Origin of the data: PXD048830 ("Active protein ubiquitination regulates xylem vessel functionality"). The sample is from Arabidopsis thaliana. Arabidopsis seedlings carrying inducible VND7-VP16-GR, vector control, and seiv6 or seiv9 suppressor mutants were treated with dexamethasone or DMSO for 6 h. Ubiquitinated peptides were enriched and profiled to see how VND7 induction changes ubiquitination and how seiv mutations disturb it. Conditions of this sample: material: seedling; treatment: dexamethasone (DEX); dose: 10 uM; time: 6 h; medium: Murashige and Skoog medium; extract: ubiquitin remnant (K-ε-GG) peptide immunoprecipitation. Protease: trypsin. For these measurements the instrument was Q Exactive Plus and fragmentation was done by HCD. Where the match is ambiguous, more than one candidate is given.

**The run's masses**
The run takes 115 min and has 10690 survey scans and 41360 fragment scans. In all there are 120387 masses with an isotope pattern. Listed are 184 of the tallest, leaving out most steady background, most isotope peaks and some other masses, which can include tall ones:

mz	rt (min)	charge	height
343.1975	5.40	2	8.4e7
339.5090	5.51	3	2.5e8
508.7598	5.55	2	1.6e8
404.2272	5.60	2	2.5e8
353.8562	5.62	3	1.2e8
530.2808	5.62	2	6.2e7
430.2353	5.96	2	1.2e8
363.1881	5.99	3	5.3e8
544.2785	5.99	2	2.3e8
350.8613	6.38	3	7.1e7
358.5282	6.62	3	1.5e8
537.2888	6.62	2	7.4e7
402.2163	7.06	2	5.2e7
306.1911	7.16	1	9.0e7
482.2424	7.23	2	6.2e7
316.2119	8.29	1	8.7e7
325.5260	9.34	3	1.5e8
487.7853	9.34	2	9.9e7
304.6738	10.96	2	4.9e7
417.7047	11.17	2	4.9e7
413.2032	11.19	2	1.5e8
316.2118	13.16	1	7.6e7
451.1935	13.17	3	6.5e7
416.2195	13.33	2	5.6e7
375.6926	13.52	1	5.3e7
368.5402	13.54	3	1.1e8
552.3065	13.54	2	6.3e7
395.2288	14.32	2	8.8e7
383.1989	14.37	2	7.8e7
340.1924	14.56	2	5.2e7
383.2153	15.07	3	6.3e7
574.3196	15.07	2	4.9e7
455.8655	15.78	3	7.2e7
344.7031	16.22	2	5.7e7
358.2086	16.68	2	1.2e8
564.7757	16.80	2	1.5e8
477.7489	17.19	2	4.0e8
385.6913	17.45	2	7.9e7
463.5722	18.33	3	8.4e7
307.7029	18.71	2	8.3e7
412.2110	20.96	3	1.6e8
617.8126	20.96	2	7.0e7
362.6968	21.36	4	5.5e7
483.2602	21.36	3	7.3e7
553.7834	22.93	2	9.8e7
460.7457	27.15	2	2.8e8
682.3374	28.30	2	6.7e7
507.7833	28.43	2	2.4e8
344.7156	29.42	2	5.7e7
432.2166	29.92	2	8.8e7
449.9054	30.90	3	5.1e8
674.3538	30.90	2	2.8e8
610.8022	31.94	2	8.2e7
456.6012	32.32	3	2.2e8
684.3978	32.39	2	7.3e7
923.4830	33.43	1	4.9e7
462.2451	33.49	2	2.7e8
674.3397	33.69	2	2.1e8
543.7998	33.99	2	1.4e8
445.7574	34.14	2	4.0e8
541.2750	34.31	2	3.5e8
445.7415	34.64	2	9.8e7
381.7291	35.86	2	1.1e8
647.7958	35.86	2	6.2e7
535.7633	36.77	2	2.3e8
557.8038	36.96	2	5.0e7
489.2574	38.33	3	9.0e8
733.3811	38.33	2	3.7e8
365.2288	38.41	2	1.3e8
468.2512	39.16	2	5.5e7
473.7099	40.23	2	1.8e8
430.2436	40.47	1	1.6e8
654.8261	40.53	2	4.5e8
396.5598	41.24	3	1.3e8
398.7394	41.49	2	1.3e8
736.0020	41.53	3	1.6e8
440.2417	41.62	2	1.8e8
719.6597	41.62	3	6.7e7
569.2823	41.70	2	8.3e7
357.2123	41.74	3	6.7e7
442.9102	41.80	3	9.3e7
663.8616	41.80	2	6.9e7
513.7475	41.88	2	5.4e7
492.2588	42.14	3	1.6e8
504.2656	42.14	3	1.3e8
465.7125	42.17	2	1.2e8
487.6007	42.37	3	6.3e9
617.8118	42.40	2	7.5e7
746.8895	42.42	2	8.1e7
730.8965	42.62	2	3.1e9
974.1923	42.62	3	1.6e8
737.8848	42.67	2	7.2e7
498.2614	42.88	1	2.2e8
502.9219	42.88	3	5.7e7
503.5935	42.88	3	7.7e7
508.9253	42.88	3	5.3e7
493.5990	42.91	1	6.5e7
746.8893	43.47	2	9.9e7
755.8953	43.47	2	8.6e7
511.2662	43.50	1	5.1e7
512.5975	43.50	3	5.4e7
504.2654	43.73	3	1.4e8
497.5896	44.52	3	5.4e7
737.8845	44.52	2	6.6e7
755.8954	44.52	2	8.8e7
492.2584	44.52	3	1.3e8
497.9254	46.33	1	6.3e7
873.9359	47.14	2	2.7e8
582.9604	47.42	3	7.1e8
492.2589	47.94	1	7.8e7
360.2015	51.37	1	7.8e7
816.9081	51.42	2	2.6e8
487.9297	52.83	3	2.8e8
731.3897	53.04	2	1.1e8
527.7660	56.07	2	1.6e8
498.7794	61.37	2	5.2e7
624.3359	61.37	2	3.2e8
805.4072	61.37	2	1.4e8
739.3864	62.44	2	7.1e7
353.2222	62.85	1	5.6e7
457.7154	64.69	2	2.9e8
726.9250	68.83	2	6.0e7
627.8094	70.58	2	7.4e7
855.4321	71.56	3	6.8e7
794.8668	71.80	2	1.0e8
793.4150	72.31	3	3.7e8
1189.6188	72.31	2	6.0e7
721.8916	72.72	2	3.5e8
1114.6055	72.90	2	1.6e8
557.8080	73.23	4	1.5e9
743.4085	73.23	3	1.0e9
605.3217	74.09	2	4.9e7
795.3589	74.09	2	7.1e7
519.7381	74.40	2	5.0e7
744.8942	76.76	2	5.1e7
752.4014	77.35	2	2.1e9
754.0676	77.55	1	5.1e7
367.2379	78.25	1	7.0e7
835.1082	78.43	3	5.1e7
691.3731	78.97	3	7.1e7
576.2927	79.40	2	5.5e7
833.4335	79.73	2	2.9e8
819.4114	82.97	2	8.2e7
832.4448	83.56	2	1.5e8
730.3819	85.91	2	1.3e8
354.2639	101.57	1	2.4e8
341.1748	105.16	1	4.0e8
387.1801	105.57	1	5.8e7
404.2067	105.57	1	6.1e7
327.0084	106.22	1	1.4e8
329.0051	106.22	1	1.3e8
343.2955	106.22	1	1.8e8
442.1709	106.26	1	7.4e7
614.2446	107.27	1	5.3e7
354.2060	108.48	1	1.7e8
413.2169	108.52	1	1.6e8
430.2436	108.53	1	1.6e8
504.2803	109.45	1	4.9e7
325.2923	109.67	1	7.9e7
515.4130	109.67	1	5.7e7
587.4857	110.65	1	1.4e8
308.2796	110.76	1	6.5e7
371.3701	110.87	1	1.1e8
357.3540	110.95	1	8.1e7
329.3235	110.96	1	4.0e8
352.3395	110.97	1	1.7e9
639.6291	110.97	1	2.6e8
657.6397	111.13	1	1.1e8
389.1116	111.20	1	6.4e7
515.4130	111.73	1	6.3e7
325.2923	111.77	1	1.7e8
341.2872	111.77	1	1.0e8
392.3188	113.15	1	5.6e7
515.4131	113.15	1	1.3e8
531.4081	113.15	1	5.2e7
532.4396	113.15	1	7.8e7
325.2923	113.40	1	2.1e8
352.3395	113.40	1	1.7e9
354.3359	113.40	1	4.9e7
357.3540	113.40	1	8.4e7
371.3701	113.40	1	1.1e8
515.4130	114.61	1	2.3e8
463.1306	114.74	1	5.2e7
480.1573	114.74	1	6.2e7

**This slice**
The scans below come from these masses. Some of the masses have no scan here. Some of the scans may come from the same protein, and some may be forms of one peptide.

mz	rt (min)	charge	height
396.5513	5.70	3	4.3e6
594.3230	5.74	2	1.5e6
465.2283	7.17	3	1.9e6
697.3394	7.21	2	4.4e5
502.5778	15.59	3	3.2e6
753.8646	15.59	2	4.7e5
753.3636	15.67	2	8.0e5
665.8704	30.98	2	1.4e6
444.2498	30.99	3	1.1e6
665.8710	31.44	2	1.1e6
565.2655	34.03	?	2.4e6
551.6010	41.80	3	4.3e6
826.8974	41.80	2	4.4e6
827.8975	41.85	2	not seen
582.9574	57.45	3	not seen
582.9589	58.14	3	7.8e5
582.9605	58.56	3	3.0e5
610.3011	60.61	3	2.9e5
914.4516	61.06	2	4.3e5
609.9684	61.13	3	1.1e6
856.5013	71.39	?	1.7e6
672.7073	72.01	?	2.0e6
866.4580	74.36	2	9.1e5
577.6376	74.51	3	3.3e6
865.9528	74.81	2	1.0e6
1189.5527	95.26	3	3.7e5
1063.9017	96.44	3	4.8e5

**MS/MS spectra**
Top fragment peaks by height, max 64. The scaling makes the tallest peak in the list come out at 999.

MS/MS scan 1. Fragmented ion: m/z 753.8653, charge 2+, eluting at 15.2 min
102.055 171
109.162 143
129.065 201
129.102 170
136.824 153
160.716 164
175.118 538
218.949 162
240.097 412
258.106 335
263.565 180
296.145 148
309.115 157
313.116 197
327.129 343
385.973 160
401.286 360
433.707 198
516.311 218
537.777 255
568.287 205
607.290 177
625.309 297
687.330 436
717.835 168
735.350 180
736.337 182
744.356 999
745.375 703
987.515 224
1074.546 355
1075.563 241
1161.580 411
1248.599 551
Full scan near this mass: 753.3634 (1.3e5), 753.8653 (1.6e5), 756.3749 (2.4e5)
Top candidate: EQSSSK(gg)NDDLIR as its M+1 isotope
Probability correct: 99%
From: TOM1-like protein 1 (TOL1, Q9LFL3)
Ion assignments:
* 102.055 = a1
* 175.118 = y1
* 240.097 = b2-H2O
* 258.106 = b2
* 327.129 = b3-H2O
* 401.286 = y3
* 516.311 = y4
* 537.777 = y8^2
* 744.356 = parent-H2O^2
* 745.375 = y6
* 987.515 = y7
* 1074.546 = y8
* 1161.580 = y9
* 1248.599 = y10

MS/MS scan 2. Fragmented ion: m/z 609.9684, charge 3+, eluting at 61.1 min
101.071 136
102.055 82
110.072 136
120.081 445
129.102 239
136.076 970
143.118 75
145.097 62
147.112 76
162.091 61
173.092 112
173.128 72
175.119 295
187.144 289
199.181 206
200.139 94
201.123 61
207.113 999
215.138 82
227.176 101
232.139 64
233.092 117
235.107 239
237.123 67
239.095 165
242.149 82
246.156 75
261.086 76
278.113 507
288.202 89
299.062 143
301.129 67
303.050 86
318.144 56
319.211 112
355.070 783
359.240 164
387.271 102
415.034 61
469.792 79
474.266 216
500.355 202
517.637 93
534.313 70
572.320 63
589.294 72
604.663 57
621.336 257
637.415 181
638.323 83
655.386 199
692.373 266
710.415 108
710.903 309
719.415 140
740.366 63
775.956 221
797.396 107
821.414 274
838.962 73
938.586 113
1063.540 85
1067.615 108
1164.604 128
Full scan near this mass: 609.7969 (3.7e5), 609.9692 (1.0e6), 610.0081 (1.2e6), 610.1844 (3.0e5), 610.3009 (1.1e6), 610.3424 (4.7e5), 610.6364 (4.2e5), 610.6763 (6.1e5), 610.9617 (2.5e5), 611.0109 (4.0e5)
Top candidate: SFTAEQTK(gg)EAFDIAR
Probability correct: 99%
From: TOM1-like protein 1 (TOL1, Q9LFL3)
Ion assignments:
* 101.071 = imm Q
* 102.055 = imm E
* 120.081 = imm F
* 175.119 = y1
* 207.113 = a2
* 235.107 = b2
* 246.156 = y2
* 318.144 = b3-H2O
* 359.240 = y3
* 474.266 = y4
* 621.336 = y5
* 638.323 = y10-NH3^2
* 692.373 = y6
* 797.396 = y13^2
* 821.414 = y7
* 1164.604 = y9

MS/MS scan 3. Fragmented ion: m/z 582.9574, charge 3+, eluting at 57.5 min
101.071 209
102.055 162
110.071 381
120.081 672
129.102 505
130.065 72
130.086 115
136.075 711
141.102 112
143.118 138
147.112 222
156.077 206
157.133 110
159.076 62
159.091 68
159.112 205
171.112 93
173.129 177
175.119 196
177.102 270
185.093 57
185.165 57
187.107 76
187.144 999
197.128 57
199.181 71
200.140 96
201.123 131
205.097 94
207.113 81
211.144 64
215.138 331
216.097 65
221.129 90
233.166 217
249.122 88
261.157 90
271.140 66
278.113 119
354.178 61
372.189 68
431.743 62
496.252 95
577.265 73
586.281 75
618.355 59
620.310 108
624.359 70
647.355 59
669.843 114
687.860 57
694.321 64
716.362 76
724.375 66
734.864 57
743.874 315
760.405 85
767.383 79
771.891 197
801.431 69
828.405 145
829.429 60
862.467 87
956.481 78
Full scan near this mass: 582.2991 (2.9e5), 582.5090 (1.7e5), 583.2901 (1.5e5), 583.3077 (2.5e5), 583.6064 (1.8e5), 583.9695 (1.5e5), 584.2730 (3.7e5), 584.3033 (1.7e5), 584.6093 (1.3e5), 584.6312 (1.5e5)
Top candidate: GFGFVTFKDEK(gg)AMR
Probability correct: 55%
Other possibilities: GFGFVTFK(gg)DEKAMR, probability 35%
Same sequence; the site is what is uncertain.
From: Glycine-rich RNA-binding protein 8 (RBG8, Q03251)
Ion assignments (first sequence):
* 102.055 = imm E
* 120.081 = imm F
* 175.119 = y1
* 177.102 = a2
* 205.097 = b2
* 496.252 = y7^2
* 620.310 = y9^2
* 669.843 = y10^2
* 734.864 = y11-NH3^2
* 771.891 = y12^2

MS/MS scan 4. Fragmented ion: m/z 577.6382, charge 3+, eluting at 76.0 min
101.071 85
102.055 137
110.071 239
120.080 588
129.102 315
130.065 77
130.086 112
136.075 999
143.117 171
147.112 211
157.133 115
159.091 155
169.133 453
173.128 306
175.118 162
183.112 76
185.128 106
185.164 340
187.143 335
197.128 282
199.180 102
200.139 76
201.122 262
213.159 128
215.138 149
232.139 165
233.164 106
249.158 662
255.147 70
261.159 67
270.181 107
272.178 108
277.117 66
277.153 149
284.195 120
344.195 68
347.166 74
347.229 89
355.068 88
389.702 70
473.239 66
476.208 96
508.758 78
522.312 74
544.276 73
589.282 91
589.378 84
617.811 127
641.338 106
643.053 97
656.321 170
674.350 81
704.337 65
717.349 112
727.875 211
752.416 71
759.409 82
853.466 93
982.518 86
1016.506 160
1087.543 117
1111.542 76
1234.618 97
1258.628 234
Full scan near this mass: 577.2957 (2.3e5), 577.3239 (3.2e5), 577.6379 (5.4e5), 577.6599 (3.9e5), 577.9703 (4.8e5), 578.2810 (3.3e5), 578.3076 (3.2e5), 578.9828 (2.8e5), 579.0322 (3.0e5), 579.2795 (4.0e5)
Top candidate: YLPVFEETYK(gg)SLK
Probability correct: 99%
From: TOM1-like protein 1 (TOL1, Q9LFL3)
Ion assignments:
* 102.055 = imm E
* 120.080 = imm F
* 129.102 = y1-H2O
* 130.086 = y1-NH3
* 136.075 = imm Y
* 147.112 = y1
* 249.158 = a2
* 277.153 = b2
* 344.195 = internal PVF
* 347.229 = y3
* 473.239 = internal PVFE
* 589.378 = y4
* 727.875 = y11^2
* 752.416 = y5
* 853.466 = y6
* 982.518 = y7
* 1111.542 = y8
* 1258.628 = y9

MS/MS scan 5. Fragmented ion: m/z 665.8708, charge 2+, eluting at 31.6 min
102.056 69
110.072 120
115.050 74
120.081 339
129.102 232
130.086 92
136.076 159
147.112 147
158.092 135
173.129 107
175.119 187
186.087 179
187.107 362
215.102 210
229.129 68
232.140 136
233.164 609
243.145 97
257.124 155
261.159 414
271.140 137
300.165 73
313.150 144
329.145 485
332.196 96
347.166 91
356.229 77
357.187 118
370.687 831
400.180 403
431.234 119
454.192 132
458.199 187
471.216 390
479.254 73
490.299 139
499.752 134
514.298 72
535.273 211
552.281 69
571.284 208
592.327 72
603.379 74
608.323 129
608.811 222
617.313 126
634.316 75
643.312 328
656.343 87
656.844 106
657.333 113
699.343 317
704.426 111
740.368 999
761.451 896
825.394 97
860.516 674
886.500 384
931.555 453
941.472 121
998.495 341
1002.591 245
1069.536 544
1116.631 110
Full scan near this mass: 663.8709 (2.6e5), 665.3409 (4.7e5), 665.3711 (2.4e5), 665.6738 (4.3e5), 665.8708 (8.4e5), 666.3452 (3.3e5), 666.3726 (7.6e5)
Top candidate: DVNAAVGTIK(gg)TK
Probability correct: 99%
From: Tubulin alpha-2 chain (TUBA2, B9DGT7) (or a close relative)
Ion assignments:
* 129.102 = y1-H2O
* 130.086 = y1-NH3
* 147.112 = y1
* 187.107 = a2
* 215.102 = b2
* 257.124 = internal NAA
* 329.145 = b3
* 400.180 = b4
* 454.192 = b5-NH3
* 471.216 = b5
* 490.299 = y3
* 514.298 = internal GTIK(gg)
* 552.281 = b6-H2O
* 603.379 = y4
* 704.426 = y5
* 761.451 = y6
* 860.516 = y7
* 931.555 = y8
* 1002.591 = y9
* 1116.631 = y10

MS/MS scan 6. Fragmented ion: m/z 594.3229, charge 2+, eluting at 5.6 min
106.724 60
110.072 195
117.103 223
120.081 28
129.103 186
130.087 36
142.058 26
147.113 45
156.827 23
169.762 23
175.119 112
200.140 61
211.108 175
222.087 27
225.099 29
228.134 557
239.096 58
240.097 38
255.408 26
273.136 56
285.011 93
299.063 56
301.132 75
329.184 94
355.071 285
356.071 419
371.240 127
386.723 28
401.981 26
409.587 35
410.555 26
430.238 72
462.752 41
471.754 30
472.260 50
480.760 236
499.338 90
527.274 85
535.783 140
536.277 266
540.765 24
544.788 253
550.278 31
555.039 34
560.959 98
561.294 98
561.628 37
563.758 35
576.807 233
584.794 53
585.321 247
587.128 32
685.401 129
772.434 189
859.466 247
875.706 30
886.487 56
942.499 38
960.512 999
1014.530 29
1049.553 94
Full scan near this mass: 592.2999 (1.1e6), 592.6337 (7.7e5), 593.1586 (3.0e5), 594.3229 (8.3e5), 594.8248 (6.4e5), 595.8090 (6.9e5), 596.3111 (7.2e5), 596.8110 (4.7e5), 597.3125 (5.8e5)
Top candidate: VQTSSGEKPVR
Probability correct: 99%
From: Malate dehydrogenase 1, cytoplasmic (MDH1, P93819)
Ion assignments:
* 175.119 = y1
* 200.140 = a2
* 211.108 = b2-NH3
* 228.134 = b2
* 329.184 = b3
* 371.240 = y3
* 386.723 = y7^2
* 430.238 = y8^2
* 471.754 = y9-H2O^2
* 480.760 = y9^2
* 499.338 = y4
* 535.783 = y10-H2O^2
* 536.277 = y10-NH3^2
* 544.788 = y10^2
* 585.321 = parent-H2O^2
* 685.401 = y6
* 772.434 = y7
* 859.466 = y8
* 942.499 = y9-H2O
* 960.512 = y9

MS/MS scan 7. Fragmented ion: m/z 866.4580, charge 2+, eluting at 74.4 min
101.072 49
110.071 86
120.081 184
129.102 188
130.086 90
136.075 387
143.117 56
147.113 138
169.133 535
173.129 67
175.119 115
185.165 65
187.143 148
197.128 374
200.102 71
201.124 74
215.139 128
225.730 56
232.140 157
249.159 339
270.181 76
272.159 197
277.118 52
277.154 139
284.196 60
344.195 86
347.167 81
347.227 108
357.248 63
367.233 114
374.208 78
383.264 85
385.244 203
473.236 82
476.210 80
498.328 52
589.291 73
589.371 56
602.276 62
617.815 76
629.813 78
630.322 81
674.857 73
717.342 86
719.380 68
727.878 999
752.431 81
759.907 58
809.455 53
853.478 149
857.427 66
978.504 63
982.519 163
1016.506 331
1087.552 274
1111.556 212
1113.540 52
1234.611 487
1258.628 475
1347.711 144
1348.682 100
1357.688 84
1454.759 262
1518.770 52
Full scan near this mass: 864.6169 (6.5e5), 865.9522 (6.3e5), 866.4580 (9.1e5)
Top candidate: YLPVFEETYK(gg)SLK as its M+1 isotope
Probability correct: 99%
From: TOM1-like protein 1 (TOL1, Q9LFL3)
Ion assignments:
* 120.081 = imm F
* 129.102 = y1-H2O
* 130.086 = y1-NH3
* 136.075 = imm Y
* 147.113 = y1
* 169.133 = internal PV-CO
* 173.129 = internal SL-CO
* 197.128 = internal PV
* 201.124 = internal SL
* 249.159 = a2
* 277.118 = internal FE
* 277.154 = b2
* 344.195 = internal PVF
* 347.227 = y3
* 374.208 = b3
* 473.236 = internal PVFE
* 589.371 = y4
* 629.813 = y9^2
* 727.878 = y11^2
* 752.431 = y5
* 853.478 = y6
* 857.427 = parent-NH3^2
* 982.519 = y7
* 1111.556 = y8
* 1258.628 = y9
* 1357.688 = y10
* 1454.759 = y11

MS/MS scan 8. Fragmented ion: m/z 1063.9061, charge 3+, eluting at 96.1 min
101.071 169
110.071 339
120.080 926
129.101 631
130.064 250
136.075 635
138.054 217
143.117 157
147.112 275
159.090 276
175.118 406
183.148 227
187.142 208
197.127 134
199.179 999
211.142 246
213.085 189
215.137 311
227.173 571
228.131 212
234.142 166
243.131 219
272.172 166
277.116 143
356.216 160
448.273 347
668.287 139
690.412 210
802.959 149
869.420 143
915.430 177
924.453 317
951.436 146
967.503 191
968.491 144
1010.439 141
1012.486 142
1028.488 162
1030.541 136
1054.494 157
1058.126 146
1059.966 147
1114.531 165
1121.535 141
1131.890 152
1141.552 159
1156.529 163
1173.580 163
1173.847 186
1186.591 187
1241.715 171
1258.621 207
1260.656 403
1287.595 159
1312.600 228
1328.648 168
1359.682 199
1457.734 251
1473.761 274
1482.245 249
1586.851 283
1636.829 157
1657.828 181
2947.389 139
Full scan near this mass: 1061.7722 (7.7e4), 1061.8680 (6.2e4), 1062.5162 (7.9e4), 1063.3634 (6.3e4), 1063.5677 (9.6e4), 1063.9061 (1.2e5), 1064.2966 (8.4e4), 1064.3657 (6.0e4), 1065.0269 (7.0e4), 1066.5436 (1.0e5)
Top candidate: IIETAGENEALLFEALNVNDELVK(gg)TLSK as its M+2 isotope
Probability correct: 90%
From: TOM1-like protein 1 (TOL1, Q9LFL3)
Ion assignments:
* 120.080 = imm F
* 129.101 = y1-H2O
* 147.112 = y1
* 199.179 = a2
* 227.173 = b2
* 234.142 = y2
* 356.216 = b3
* 448.273 = y4
* 690.412 = y5
* 967.503 = y16^2
* 1028.488 = b10
* 1141.552 = b11
* 1260.656 = y10
* 1473.761 = y12
* 1586.851 = y13

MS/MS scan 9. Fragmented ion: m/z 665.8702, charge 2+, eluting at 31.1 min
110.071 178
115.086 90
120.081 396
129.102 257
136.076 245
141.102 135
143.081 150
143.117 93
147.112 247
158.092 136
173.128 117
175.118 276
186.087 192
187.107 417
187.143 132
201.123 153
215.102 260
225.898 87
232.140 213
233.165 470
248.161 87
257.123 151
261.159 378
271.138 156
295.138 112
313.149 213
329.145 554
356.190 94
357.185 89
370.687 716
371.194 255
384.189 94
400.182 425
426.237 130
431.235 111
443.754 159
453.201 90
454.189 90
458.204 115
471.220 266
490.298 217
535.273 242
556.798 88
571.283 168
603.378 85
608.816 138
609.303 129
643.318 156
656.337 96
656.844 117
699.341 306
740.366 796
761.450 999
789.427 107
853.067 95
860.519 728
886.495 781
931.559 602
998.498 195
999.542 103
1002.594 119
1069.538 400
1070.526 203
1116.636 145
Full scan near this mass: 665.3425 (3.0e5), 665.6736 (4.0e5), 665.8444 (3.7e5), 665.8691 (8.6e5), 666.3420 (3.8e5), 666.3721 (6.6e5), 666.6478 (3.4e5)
Same precursor as scan 5. The peaks in common include scan 5's y1, y3, y4, y6, y7, y8, y9 and y10.
Top candidate: DVNAAVGTIK(gg)TK
Probability correct: 99%
From: Tubulin alpha-2 chain (TUBA2, B9DGT7) (or a close relative)
Ion assignments:
* 129.102 = y1-H2O
* 147.112 = y1
* 187.107 = a2
* 215.102 = b2
* 248.161 = y2
* 257.123 = internal NAA
* 329.145 = b3
* 356.190 = internal VNAA
* 400.182 = b4
* 454.189 = b5-NH3
* 471.220 = b5
* 490.298 = y3
* 603.378 = y4
* 609.303 = b7-H2O
* 761.450 = y6
* 860.519 = y7
* 931.559 = y8
* 1002.594 = y9
* 1116.636 = y10

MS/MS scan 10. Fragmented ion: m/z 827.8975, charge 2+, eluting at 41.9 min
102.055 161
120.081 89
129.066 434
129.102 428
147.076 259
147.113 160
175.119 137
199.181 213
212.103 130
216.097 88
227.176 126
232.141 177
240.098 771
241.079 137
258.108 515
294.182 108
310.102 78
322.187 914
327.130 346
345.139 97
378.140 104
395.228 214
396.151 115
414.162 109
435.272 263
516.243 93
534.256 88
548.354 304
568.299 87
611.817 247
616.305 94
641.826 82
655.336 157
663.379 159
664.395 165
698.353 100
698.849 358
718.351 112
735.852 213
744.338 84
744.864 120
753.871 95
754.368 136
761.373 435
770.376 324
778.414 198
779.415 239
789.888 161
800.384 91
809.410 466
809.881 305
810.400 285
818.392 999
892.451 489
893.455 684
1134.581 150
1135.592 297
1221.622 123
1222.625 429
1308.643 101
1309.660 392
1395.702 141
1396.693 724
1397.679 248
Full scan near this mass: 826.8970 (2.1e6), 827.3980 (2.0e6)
Top candidate: EQSSSK(gg)NDDLIRF as its M+2 isotope
Probability correct: 99%
From: TOM1-like protein 1 (TOL1, Q9LFL3)
Ion assignments:
* 102.055 = a1
* 120.081 = imm F
* 199.181 = internal LI-CO
* 216.097 = internal QS
* 227.176 = internal LI
* 240.098 = b2-H2O
* 241.079 = b2-NH3
* 258.108 = b2
* 322.187 = y2
* 327.130 = b3-H2O
* 345.139 = b3
* 414.162 = b4-H2O
* 435.272 = y3
* 548.354 = y4
* 663.379 = y5
* 698.353 = y11^2
* 698.849 = y11^2 iso1
* 735.852 = b12-NH3^2
* 753.871 = y12-NH3^2
* 754.368 = y12-NH3^2 iso1
* 761.373 = y6-NH3
* 778.414 = y6
* 779.415 = y6 iso1
* 818.392 = parent-NH3^2
* 892.451 = y7
* 893.455 = y7 iso1
* 1134.581 = y8
* 1135.592 = y8 iso1
* 1221.622 = y9
* 1222.625 = y9 iso1
* 1308.643 = y10
* 1395.702 = y11

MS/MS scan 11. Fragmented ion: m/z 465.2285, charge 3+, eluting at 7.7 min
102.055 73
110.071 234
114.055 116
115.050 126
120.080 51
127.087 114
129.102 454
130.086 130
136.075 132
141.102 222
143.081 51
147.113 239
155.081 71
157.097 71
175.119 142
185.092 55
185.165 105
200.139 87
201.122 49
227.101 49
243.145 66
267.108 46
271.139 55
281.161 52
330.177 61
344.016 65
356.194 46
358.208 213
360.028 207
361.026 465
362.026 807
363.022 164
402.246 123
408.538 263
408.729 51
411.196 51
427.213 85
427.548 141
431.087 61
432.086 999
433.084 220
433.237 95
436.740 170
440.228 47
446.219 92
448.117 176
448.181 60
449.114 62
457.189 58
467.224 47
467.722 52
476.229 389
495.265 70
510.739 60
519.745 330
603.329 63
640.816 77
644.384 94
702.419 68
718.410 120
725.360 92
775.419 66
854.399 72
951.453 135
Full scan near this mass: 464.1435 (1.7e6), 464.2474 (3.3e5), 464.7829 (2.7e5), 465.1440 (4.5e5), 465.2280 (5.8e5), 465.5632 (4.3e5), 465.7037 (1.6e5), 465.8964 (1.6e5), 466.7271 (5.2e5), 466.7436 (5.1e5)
Top candidate: (ac)-AK(gg)SPETEHPNK
Probability correct: 99%
From: Probable cinnamyl alcohol dehydrogenase 9 (CAD9, P42734)
Ion assignments:
* 102.055 = imm E
* 110.071 = imm H
* 114.055 = b1
* 129.102 = y1-H2O
* 130.086 = y1-NH3
* 147.113 = y1
* 243.145 = y2-H2O
* 356.194 = b2
* 358.208 = y3
* 427.548 = y10^3
* 457.189 = internal PETE
* 467.224 = y8-H2O^2
* 467.722 = y8-NH3^2
* 476.229 = y8^2
* 495.265 = y4
* 510.739 = y9-H2O^2
* 519.745 = y9^2
* 640.816 = y10^2
* 725.360 = y6
* 854.399 = y7
* 951.453 = y8

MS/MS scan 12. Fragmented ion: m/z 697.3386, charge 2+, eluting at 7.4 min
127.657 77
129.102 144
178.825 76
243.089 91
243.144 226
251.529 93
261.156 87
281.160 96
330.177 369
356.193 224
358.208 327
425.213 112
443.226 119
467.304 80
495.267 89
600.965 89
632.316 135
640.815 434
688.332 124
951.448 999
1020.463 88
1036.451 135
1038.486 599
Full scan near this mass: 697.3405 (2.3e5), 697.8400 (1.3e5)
The same neutral mass as scan 11, in a different charge state and at about the same time. The peaks in common include scan 11's b2, y3, y4, y8 and y10^2.
Top candidate: (ac)-AK(gg)SPETEHPNK
Probability correct: 99%
From: Probable cinnamyl alcohol dehydrogenase 9 (CAD9, P42734)
Ion assignments:
* 129.102 = y1-H2O
* 243.144 = y2-H2O
* 261.156 = y2
* 330.177 = internal K(gg)S
* 356.193 = b2
* 358.208 = y3
* 425.213 = b3-H2O
* 443.226 = b3
* 495.267 = y4
* 640.815 = y10^2
* 688.332 = parent-H2O^2
* 951.448 = y8
* 1020.463 = y9-H2O
* 1038.486 = y9

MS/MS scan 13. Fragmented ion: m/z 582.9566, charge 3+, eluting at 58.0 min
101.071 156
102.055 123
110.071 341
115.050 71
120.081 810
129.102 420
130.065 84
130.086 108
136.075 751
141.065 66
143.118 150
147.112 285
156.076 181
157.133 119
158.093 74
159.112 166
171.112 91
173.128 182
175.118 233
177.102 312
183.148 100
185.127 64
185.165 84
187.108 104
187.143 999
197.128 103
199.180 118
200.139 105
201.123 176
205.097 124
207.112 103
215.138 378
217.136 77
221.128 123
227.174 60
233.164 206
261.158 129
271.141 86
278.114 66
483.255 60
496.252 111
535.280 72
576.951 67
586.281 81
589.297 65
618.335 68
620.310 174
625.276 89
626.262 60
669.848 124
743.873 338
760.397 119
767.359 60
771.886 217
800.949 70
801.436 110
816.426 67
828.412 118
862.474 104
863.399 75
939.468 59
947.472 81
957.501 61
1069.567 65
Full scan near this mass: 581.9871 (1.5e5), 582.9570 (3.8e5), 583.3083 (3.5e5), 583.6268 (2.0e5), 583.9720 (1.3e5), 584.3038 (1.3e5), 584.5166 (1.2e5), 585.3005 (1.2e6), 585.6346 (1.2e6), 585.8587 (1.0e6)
Top candidate: GFGFVTFKDEK(gg)AMR
Probability correct: 85%
From: Glycine-rich RNA-binding protein 8 (RBG8, Q03251)
Ion assignments:
* 102.055 = imm E
* 120.081 = imm F
* 158.093 = y1-NH3
* 175.118 = y1
* 177.102 = a2
* 205.097 = b2
* 496.252 = y7^2
* 576.951 = parent-H2O^3
* 620.310 = y9^2
* 669.848 = y10^2
* 771.886 = y12^2
* 863.399 = y6

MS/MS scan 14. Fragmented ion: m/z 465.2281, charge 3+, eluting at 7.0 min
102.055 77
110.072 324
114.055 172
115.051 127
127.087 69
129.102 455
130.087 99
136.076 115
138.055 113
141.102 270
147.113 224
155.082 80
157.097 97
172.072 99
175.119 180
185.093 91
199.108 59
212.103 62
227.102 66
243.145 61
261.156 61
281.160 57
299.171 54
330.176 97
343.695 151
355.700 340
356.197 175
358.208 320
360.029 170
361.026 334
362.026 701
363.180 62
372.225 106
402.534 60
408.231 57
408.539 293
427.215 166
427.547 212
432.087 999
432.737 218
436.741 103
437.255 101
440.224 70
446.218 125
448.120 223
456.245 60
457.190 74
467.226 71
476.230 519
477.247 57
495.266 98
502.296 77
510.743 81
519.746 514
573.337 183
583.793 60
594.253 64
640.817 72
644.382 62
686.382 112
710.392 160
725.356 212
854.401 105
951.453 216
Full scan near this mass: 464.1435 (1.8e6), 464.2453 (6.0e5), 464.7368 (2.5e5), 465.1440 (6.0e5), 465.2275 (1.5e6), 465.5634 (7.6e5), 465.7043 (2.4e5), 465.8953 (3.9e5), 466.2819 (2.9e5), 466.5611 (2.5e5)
The same neutral mass as scan 12, at another charge and at about the same time. Recurring here: scan 12's b2, y2, y3, y4, y8 and y10^2.
Top candidate: (ac)-AK(gg)SPETEHPNK
Probability correct: 99%
From: Probable cinnamyl alcohol dehydrogenase 9 (CAD9, P42734)
Ion assignments:
* 102.055 = imm E
* 110.072 = imm H
* 114.055 = b1
* 129.102 = y1-H2O
* 130.087 = y1-NH3
* 147.113 = y1
* 243.145 = y2-H2O
* 261.156 = y2
* 356.197 = b2
* 358.208 = y3
* 363.180 = y6^2
* 427.547 = y10^3
* 457.190 = internal PETE
* 467.226 = y8-H2O^2
* 476.230 = y8^2
* 495.266 = y4
* 510.743 = y9-H2O^2
* 519.746 = y9^2
* 594.253 = internal PETEH
* 640.817 = y10^2
* 725.356 = y6
* 854.401 = y7
* 951.453 = y8

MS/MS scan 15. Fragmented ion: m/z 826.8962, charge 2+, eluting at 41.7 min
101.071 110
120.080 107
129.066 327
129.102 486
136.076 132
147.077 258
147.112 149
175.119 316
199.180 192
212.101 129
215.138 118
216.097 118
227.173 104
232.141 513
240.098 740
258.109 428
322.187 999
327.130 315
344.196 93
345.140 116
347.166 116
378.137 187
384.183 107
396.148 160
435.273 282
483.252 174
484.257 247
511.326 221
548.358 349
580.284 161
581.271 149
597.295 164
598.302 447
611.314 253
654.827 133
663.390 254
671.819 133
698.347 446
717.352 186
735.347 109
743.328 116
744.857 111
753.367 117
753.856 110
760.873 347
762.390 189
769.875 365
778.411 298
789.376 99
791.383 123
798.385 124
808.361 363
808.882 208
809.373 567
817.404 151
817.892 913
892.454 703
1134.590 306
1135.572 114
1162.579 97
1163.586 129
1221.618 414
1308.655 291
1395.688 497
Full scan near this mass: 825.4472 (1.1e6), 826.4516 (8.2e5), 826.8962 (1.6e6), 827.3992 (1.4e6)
Top candidate: EQSSSK(gg)NDDLIRF
Probability correct: 99%
From: TOM1-like protein 1 (TOL1, Q9LFL3)
Ion assignments:
* 101.071 = imm Q
* 120.080 = imm F
* 216.097 = internal QS
* 240.098 = b2-H2O
* 258.109 = b2
* 322.187 = y2
* 327.130 = b3-H2O
* 345.140 = b3
* 435.273 = y3
* 548.358 = y4
* 611.314 = y9^2
* 654.827 = y10^2
* 663.390 = y5
* 698.347 = y11^2
* 735.347 = b12-H2O^2
* 743.328 = b6-H2O
* 753.367 = y12-H2O^2
* 753.856 = y12-NH3^2
* 778.411 = y6
* 817.892 = parent-H2O^2
* 892.454 = y7
* 1134.590 = y8
* 1221.618 = y9
* 1308.655 = y10
* 1395.688 = y11

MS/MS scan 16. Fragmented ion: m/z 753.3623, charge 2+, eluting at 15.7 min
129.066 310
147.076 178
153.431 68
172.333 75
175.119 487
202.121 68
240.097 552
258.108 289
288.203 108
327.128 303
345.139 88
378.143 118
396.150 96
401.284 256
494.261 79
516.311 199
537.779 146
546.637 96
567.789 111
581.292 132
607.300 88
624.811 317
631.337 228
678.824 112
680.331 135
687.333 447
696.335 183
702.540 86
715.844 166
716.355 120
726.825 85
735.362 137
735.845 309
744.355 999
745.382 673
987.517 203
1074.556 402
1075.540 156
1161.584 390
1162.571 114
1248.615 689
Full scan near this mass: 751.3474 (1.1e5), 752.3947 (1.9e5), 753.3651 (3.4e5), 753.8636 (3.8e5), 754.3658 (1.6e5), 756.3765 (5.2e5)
Relative to scan 15, this peptide measures about 147.07 Da lighter. Shared peaks include that scan's b2 and b3. Shifted by that mass: scan 15's y2 to 175.119 (y1 here), y3 to 288.203 (y2 here), y4 to 401.284 (y3 here), y5 to 516.311 (y4 here), y6 to 631.337 (y5 here).
Top candidate: EQSSSK(gg)NDDLIR
Probability correct: 99%
From: TOM1-like protein 1 (TOL1, Q9LFL3)
Ion assignments:
* 175.119 = y1
* 240.097 = b2-H2O
* 258.108 = b2
* 288.203 = y2
* 327.128 = b3-H2O
* 345.139 = b3
* 401.284 = y3
* 494.261 = y7^2
* 516.311 = y4
* 537.779 = y8^2
* 581.292 = y9^2
* 624.811 = y10^2
* 631.337 = y5
* 680.331 = y11-NH3^2
* 744.355 = parent-H2O^2
* 745.382 = y6
* 987.517 = y7
* 1074.556 = y8
* 1161.584 = y9
* 1248.615 = y10

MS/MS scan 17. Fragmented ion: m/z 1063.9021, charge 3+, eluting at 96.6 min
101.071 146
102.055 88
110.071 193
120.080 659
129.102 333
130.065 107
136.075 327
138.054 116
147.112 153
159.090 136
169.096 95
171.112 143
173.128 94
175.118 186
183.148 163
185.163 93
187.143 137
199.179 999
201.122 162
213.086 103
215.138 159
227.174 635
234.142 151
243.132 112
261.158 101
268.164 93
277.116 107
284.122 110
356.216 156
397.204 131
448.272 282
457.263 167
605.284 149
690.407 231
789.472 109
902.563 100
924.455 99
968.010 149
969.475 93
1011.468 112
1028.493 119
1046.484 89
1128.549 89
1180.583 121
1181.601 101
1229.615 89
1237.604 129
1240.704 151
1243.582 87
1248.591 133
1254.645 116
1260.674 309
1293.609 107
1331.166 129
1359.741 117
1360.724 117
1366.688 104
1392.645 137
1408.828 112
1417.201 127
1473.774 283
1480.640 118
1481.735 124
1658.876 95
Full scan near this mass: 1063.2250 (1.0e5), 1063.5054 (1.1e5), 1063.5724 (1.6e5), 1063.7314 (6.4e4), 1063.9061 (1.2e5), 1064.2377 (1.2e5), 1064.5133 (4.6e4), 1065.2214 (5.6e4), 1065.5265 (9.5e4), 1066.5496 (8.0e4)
Top candidate: IIETAGENEALLFEALNVNDELVK(gg)TLSK as its M+2 isotope
Probability correct: 95%
From: TOM1-like protein 1 (TOL1, Q9LFL3)
Ion assignments:
* 102.055 = imm E
* 120.080 = imm F
* 129.102 = y1-H2O
* 147.112 = y1
* 173.128 = internal LS-CO
* 187.143 = internal TL-CO
* 199.179 = a2
* 201.122 = internal LS
* 215.138 = internal TL
* 227.174 = b2
* 234.142 = y2
* 243.132 = internal IE
* 261.158 = internal LF
* 277.116 = internal FE
* 356.216 = b3
* 448.272 = y4
* 457.263 = b4
* 690.407 = y5
* 789.472 = y6
* 902.563 = y7
* 1011.468 = b10-NH3
* 1028.493 = b10
* 1237.604 = b12-NH3
* 1254.645 = b12
* 1260.674 = y10
* 1359.741 = y11
* 1473.774 = y12

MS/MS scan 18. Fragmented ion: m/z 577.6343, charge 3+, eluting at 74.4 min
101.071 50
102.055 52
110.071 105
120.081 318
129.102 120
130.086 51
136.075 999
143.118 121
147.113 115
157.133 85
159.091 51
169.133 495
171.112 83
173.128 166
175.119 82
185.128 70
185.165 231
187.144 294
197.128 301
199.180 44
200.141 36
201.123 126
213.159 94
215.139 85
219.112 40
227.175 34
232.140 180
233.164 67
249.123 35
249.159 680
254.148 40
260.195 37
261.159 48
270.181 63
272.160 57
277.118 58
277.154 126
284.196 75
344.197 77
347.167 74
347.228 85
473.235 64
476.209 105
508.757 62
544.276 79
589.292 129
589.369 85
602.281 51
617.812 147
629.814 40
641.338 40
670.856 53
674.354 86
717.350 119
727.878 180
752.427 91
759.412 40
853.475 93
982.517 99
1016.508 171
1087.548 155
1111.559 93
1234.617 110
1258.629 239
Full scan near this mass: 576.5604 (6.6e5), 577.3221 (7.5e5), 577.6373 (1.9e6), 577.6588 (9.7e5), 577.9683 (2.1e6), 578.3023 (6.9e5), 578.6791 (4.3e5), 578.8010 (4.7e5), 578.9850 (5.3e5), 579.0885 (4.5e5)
The same precursor as scan 4, but 2 min earlier. Shared peaks include that scan's y3, y4, y5, y6, y7, y8, y9 and y11^2.
Top candidate: YLPVFEETYK(gg)SLK
Probability correct: 90%
From: TOM1-like protein 1 (TOL1, Q9LFL3)
Ion assignments:
* 102.055 = imm E
* 120.081 = imm F
* 129.102 = y1-H2O
* 130.086 = y1-NH3
* 136.075 = imm Y
* 147.113 = y1
* 169.133 = internal PV-CO
* 173.128 = internal SL-CO
* 197.128 = internal PV
* 201.123 = internal SL
* 249.123 = internal FE-CO
* 249.159 = a2
* 260.195 = y2
* 277.118 = internal FE
* 277.154 = b2
* 344.197 = internal PVF
* 347.228 = y3
* 473.235 = internal PVFE
* 589.369 = y4
* 602.281 = internal PVFEE
* 629.814 = y9^2
* 727.878 = y11^2
* 752.427 = y5
* 853.475 = y6
* 982.517 = y7
* 1111.559 = y8
* 1258.629 = y9

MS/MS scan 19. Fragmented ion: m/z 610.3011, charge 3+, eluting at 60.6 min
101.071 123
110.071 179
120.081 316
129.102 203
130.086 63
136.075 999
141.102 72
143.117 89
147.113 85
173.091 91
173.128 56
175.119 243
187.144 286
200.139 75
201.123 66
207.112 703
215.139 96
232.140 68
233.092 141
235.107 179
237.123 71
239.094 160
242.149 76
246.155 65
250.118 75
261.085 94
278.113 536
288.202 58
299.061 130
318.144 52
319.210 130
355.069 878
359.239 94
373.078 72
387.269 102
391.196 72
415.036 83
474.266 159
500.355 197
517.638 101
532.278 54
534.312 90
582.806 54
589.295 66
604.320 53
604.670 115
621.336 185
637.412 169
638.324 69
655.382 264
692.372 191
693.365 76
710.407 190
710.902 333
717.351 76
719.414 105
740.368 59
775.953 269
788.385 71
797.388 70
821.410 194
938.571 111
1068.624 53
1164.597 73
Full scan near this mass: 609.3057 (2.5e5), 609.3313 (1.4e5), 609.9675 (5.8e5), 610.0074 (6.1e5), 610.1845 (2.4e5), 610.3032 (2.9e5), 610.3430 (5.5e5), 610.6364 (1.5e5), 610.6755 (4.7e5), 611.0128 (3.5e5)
Top candidate: SFTAEQTK(gg)EAFDIAR as its M+1 isotope
Probability correct: 99%
From: TOM1-like protein 1 (TOL1, Q9LFL3)
Ion assignments:
* 101.071 = imm Q
* 120.081 = imm F
* 175.119 = y1
* 207.112 = a2
* 235.107 = b2
* 246.155 = y2
* 318.144 = b3-H2O
* 359.239 = y3
* 474.266 = y4
* 532.278 = y8^2
* 582.806 = y9^2
* 621.336 = y5
* 638.324 = y10-NH3^2
* 692.372 = y6
* 788.385 = y13-H2O^2
* 797.388 = y13^2
* 821.410 = y7
* 1164.597 = y9

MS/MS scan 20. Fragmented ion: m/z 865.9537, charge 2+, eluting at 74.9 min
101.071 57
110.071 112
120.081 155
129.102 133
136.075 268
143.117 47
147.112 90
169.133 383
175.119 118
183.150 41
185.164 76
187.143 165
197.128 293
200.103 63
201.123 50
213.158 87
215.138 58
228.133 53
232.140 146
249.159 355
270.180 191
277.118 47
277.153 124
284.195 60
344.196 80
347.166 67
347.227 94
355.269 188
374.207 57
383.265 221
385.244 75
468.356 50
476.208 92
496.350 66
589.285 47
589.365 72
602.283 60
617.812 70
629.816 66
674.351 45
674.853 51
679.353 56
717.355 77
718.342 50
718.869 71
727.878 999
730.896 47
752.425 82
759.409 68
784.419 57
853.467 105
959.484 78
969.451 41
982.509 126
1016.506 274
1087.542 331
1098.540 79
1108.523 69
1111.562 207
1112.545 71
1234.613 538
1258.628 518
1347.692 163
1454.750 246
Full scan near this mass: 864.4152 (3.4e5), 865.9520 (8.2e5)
The same neutral mass as scan 4, in a different charge state. Recurring here: that scan's y3, y4, y5, y6, y7, y8, y9 and y11^2.
Top candidate: YLPVFEETYK(gg)SLK
Probability correct: 99%
From: TOM1-like protein 1 (TOL1, Q9LFL3)
Ion assignments:
* 120.081 = imm F
* 129.102 = y1-H2O
* 136.075 = imm Y
* 147.112 = y1
* 169.133 = internal PV-CO
* 197.128 = internal PV
* 201.123 = internal SL
* 249.159 = a2
* 277.118 = internal FE
* 277.153 = b2
* 344.196 = internal PVF
* 347.227 = y3
* 374.207 = b3
* 589.365 = y4
* 602.283 = internal PVFEE
* 629.816 = y9^2
* 679.353 = y10^2
* 718.869 = y11-H2O^2
* 727.878 = y11^2
* 752.425 = y5
* 784.419 = y12^2
* 853.467 = y6
* 982.509 = y7
* 1111.562 = y8
* 1258.628 = y9
* 1454.750 = y11

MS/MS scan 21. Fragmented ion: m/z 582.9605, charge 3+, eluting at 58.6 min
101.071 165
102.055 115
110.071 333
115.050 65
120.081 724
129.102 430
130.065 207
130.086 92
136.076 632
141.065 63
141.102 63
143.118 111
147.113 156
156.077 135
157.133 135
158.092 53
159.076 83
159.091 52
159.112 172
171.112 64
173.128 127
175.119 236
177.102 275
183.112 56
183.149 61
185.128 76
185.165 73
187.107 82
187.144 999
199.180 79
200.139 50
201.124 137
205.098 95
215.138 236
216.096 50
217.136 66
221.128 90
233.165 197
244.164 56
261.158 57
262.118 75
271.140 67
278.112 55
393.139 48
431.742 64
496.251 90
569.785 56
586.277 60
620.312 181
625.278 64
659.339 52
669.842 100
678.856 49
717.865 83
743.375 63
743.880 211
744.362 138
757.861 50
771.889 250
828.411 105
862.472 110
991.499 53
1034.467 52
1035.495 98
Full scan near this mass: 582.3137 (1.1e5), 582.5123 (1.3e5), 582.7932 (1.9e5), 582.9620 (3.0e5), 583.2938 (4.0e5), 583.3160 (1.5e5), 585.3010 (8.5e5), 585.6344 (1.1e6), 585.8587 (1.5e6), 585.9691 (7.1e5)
The same precursor as scan 13. The peaks in common include that scan's b2, y1, y7^2, y9^2, y10^2 and y12^2.
Top candidate: GFGFVTFKDEK(gg)AMR
Probability correct: 50%
Other possibilities: GFGFVTFK(gg)DEKAMR, probability 45%
Same sequence; the site is what is uncertain.
From: Glycine-rich RNA-binding protein 8 (RBG8, Q03251)
Ion assignments (first sequence):
* 102.055 = imm E
* 120.081 = imm F
* 158.092 = y1-NH3
* 175.119 = y1
* 177.102 = a2
* 205.098 = b2
* 262.118 = b3
* 496.251 = y7^2
* 569.785 = y8^2
* 620.312 = y9^2
* 669.842 = y10^2
* 743.375 = y11^2
* 771.889 = y12^2
* 991.499 = y7

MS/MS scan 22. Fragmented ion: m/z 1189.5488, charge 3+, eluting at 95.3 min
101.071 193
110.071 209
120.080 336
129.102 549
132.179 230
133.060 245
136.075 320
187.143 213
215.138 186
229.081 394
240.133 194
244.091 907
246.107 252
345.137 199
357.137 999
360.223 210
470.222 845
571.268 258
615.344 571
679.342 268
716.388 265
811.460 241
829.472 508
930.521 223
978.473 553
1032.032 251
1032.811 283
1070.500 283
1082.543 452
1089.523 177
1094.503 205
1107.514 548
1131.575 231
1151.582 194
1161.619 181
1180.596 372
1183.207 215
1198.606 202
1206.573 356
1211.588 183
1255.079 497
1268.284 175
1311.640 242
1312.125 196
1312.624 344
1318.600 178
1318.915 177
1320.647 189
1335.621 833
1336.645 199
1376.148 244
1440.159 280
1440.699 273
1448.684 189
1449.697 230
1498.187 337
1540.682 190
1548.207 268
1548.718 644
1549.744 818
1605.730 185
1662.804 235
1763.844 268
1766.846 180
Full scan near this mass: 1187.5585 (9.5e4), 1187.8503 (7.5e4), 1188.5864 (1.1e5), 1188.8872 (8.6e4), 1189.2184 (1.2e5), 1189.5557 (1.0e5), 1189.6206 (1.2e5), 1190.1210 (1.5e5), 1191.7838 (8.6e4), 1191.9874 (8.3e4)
Top candidate: unknown

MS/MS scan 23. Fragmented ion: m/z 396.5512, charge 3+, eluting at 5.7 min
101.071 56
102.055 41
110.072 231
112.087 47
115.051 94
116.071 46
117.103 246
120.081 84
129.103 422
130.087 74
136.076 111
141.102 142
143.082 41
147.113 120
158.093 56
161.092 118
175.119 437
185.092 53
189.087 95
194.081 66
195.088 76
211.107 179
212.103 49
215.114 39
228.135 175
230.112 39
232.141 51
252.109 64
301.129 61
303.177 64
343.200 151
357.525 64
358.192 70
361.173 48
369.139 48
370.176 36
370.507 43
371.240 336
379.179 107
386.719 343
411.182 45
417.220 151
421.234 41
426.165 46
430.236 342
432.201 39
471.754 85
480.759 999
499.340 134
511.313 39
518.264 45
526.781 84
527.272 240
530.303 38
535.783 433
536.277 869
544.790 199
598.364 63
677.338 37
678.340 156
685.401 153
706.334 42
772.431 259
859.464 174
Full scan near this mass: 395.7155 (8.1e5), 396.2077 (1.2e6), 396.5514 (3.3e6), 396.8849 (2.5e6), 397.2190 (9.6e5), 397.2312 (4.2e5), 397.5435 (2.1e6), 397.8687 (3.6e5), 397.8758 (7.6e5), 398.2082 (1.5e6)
Same neutral mass as scan 6, at another charge and at about the same time. The peaks in common include that scan's y4, y6, y7, y7^2, y8, y8^2, y9^2 and y10^2.
Top candidate: VQTSSGEKPVR
Probability correct: 99%
From: Malate dehydrogenase 1, cytoplasmic (MDH1, P93819)
Ion assignments:
* 101.071 = imm Q
* 102.055 = imm E
* 112.087 = imm R-NH3
* 158.093 = y1-NH3
* 161.092 = internal TS-CO
* 175.119 = y1
* 189.087 = internal TS
* 211.107 = b2-NH3
* 212.103 = internal QT-H2O
* 228.135 = b2
* 230.112 = internal QT
* 343.200 = y6^2
* 371.240 = y3
* 386.719 = y7^2
* 421.234 = y8-H2O^2
* 430.236 = y8^2
* 471.754 = y9-H2O^2
* 480.759 = y9^2
* 499.340 = y4
* 535.783 = y10-H2O^2
* 536.277 = y10-NH3^2
* 544.790 = y10^2
* 685.401 = y6
* 772.431 = y7
* 859.464 = y8

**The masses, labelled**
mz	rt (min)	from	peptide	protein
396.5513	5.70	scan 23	VQTSSGEKPVR	MDH1
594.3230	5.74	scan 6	VQTSSGEKPVR	MDH1
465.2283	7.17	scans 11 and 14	(ac)-AK(gg)SPETEHPNK	CAD9
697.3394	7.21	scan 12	(ac)-AK(gg)SPETEHPNK	CAD9
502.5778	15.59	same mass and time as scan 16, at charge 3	EQSSSK(gg)NDDLIR	TOL1
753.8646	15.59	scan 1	EQSSSK(gg)NDDLIR as its M+1 isotope	TOL1
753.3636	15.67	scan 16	EQSSSK(gg)NDDLIR	TOL1
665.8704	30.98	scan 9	DVNAAVGTIK(gg)TK	TUBA2 (or a close relative)
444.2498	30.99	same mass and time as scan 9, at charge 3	DVNAAVGTIK(gg)TK	TUBA2 (or a close relative)
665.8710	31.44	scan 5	DVNAAVGTIK(gg)TK	TUBA2 (or a close relative)
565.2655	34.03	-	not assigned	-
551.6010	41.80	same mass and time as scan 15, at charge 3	EQSSSK(gg)NDDLIRF	TOL1
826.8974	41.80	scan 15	EQSSSK(gg)NDDLIRF	TOL1
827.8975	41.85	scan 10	EQSSSK(gg)NDDLIRF as its M+2 isotope	TOL1
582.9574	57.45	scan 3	GFGFVTFKDEK(gg)AMR (site uncertain)	RBG8
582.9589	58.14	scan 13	GFGFVTFKDEK(gg)AMR	RBG8
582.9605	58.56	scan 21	GFGFVTFKDEK(gg)AMR (site uncertain)	RBG8
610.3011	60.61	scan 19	SFTAEQTK(gg)EAFDIAR as its M+1 isotope	TOL1
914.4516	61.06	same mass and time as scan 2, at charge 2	SFTAEQTK(gg)EAFDIAR	TOL1
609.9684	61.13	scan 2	SFTAEQTK(gg)EAFDIAR	TOL1
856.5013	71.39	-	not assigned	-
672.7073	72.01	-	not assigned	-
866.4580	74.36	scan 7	YLPVFEETYK(gg)SLK as its M+1 isotope	TOL1
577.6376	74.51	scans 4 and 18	YLPVFEETYK(gg)SLK	TOL1
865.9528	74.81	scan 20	YLPVFEETYK(gg)SLK	TOL1
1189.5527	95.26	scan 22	not assigned	-
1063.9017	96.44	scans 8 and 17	IIETAGENEALLFEALNVNDELVK(gg)TLSK as its M+2 isotope	TOL1

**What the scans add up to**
- Scans 1, 2, 4, 7, 8, 10, 15, 16, 17, 18, 19 and 20: 5 peptides of TOM1-like protein 1 (TOL1, Q9LFL3). These scans cover residues 164-176, 227-241, 282-309 and 395-407 of its 407 residues.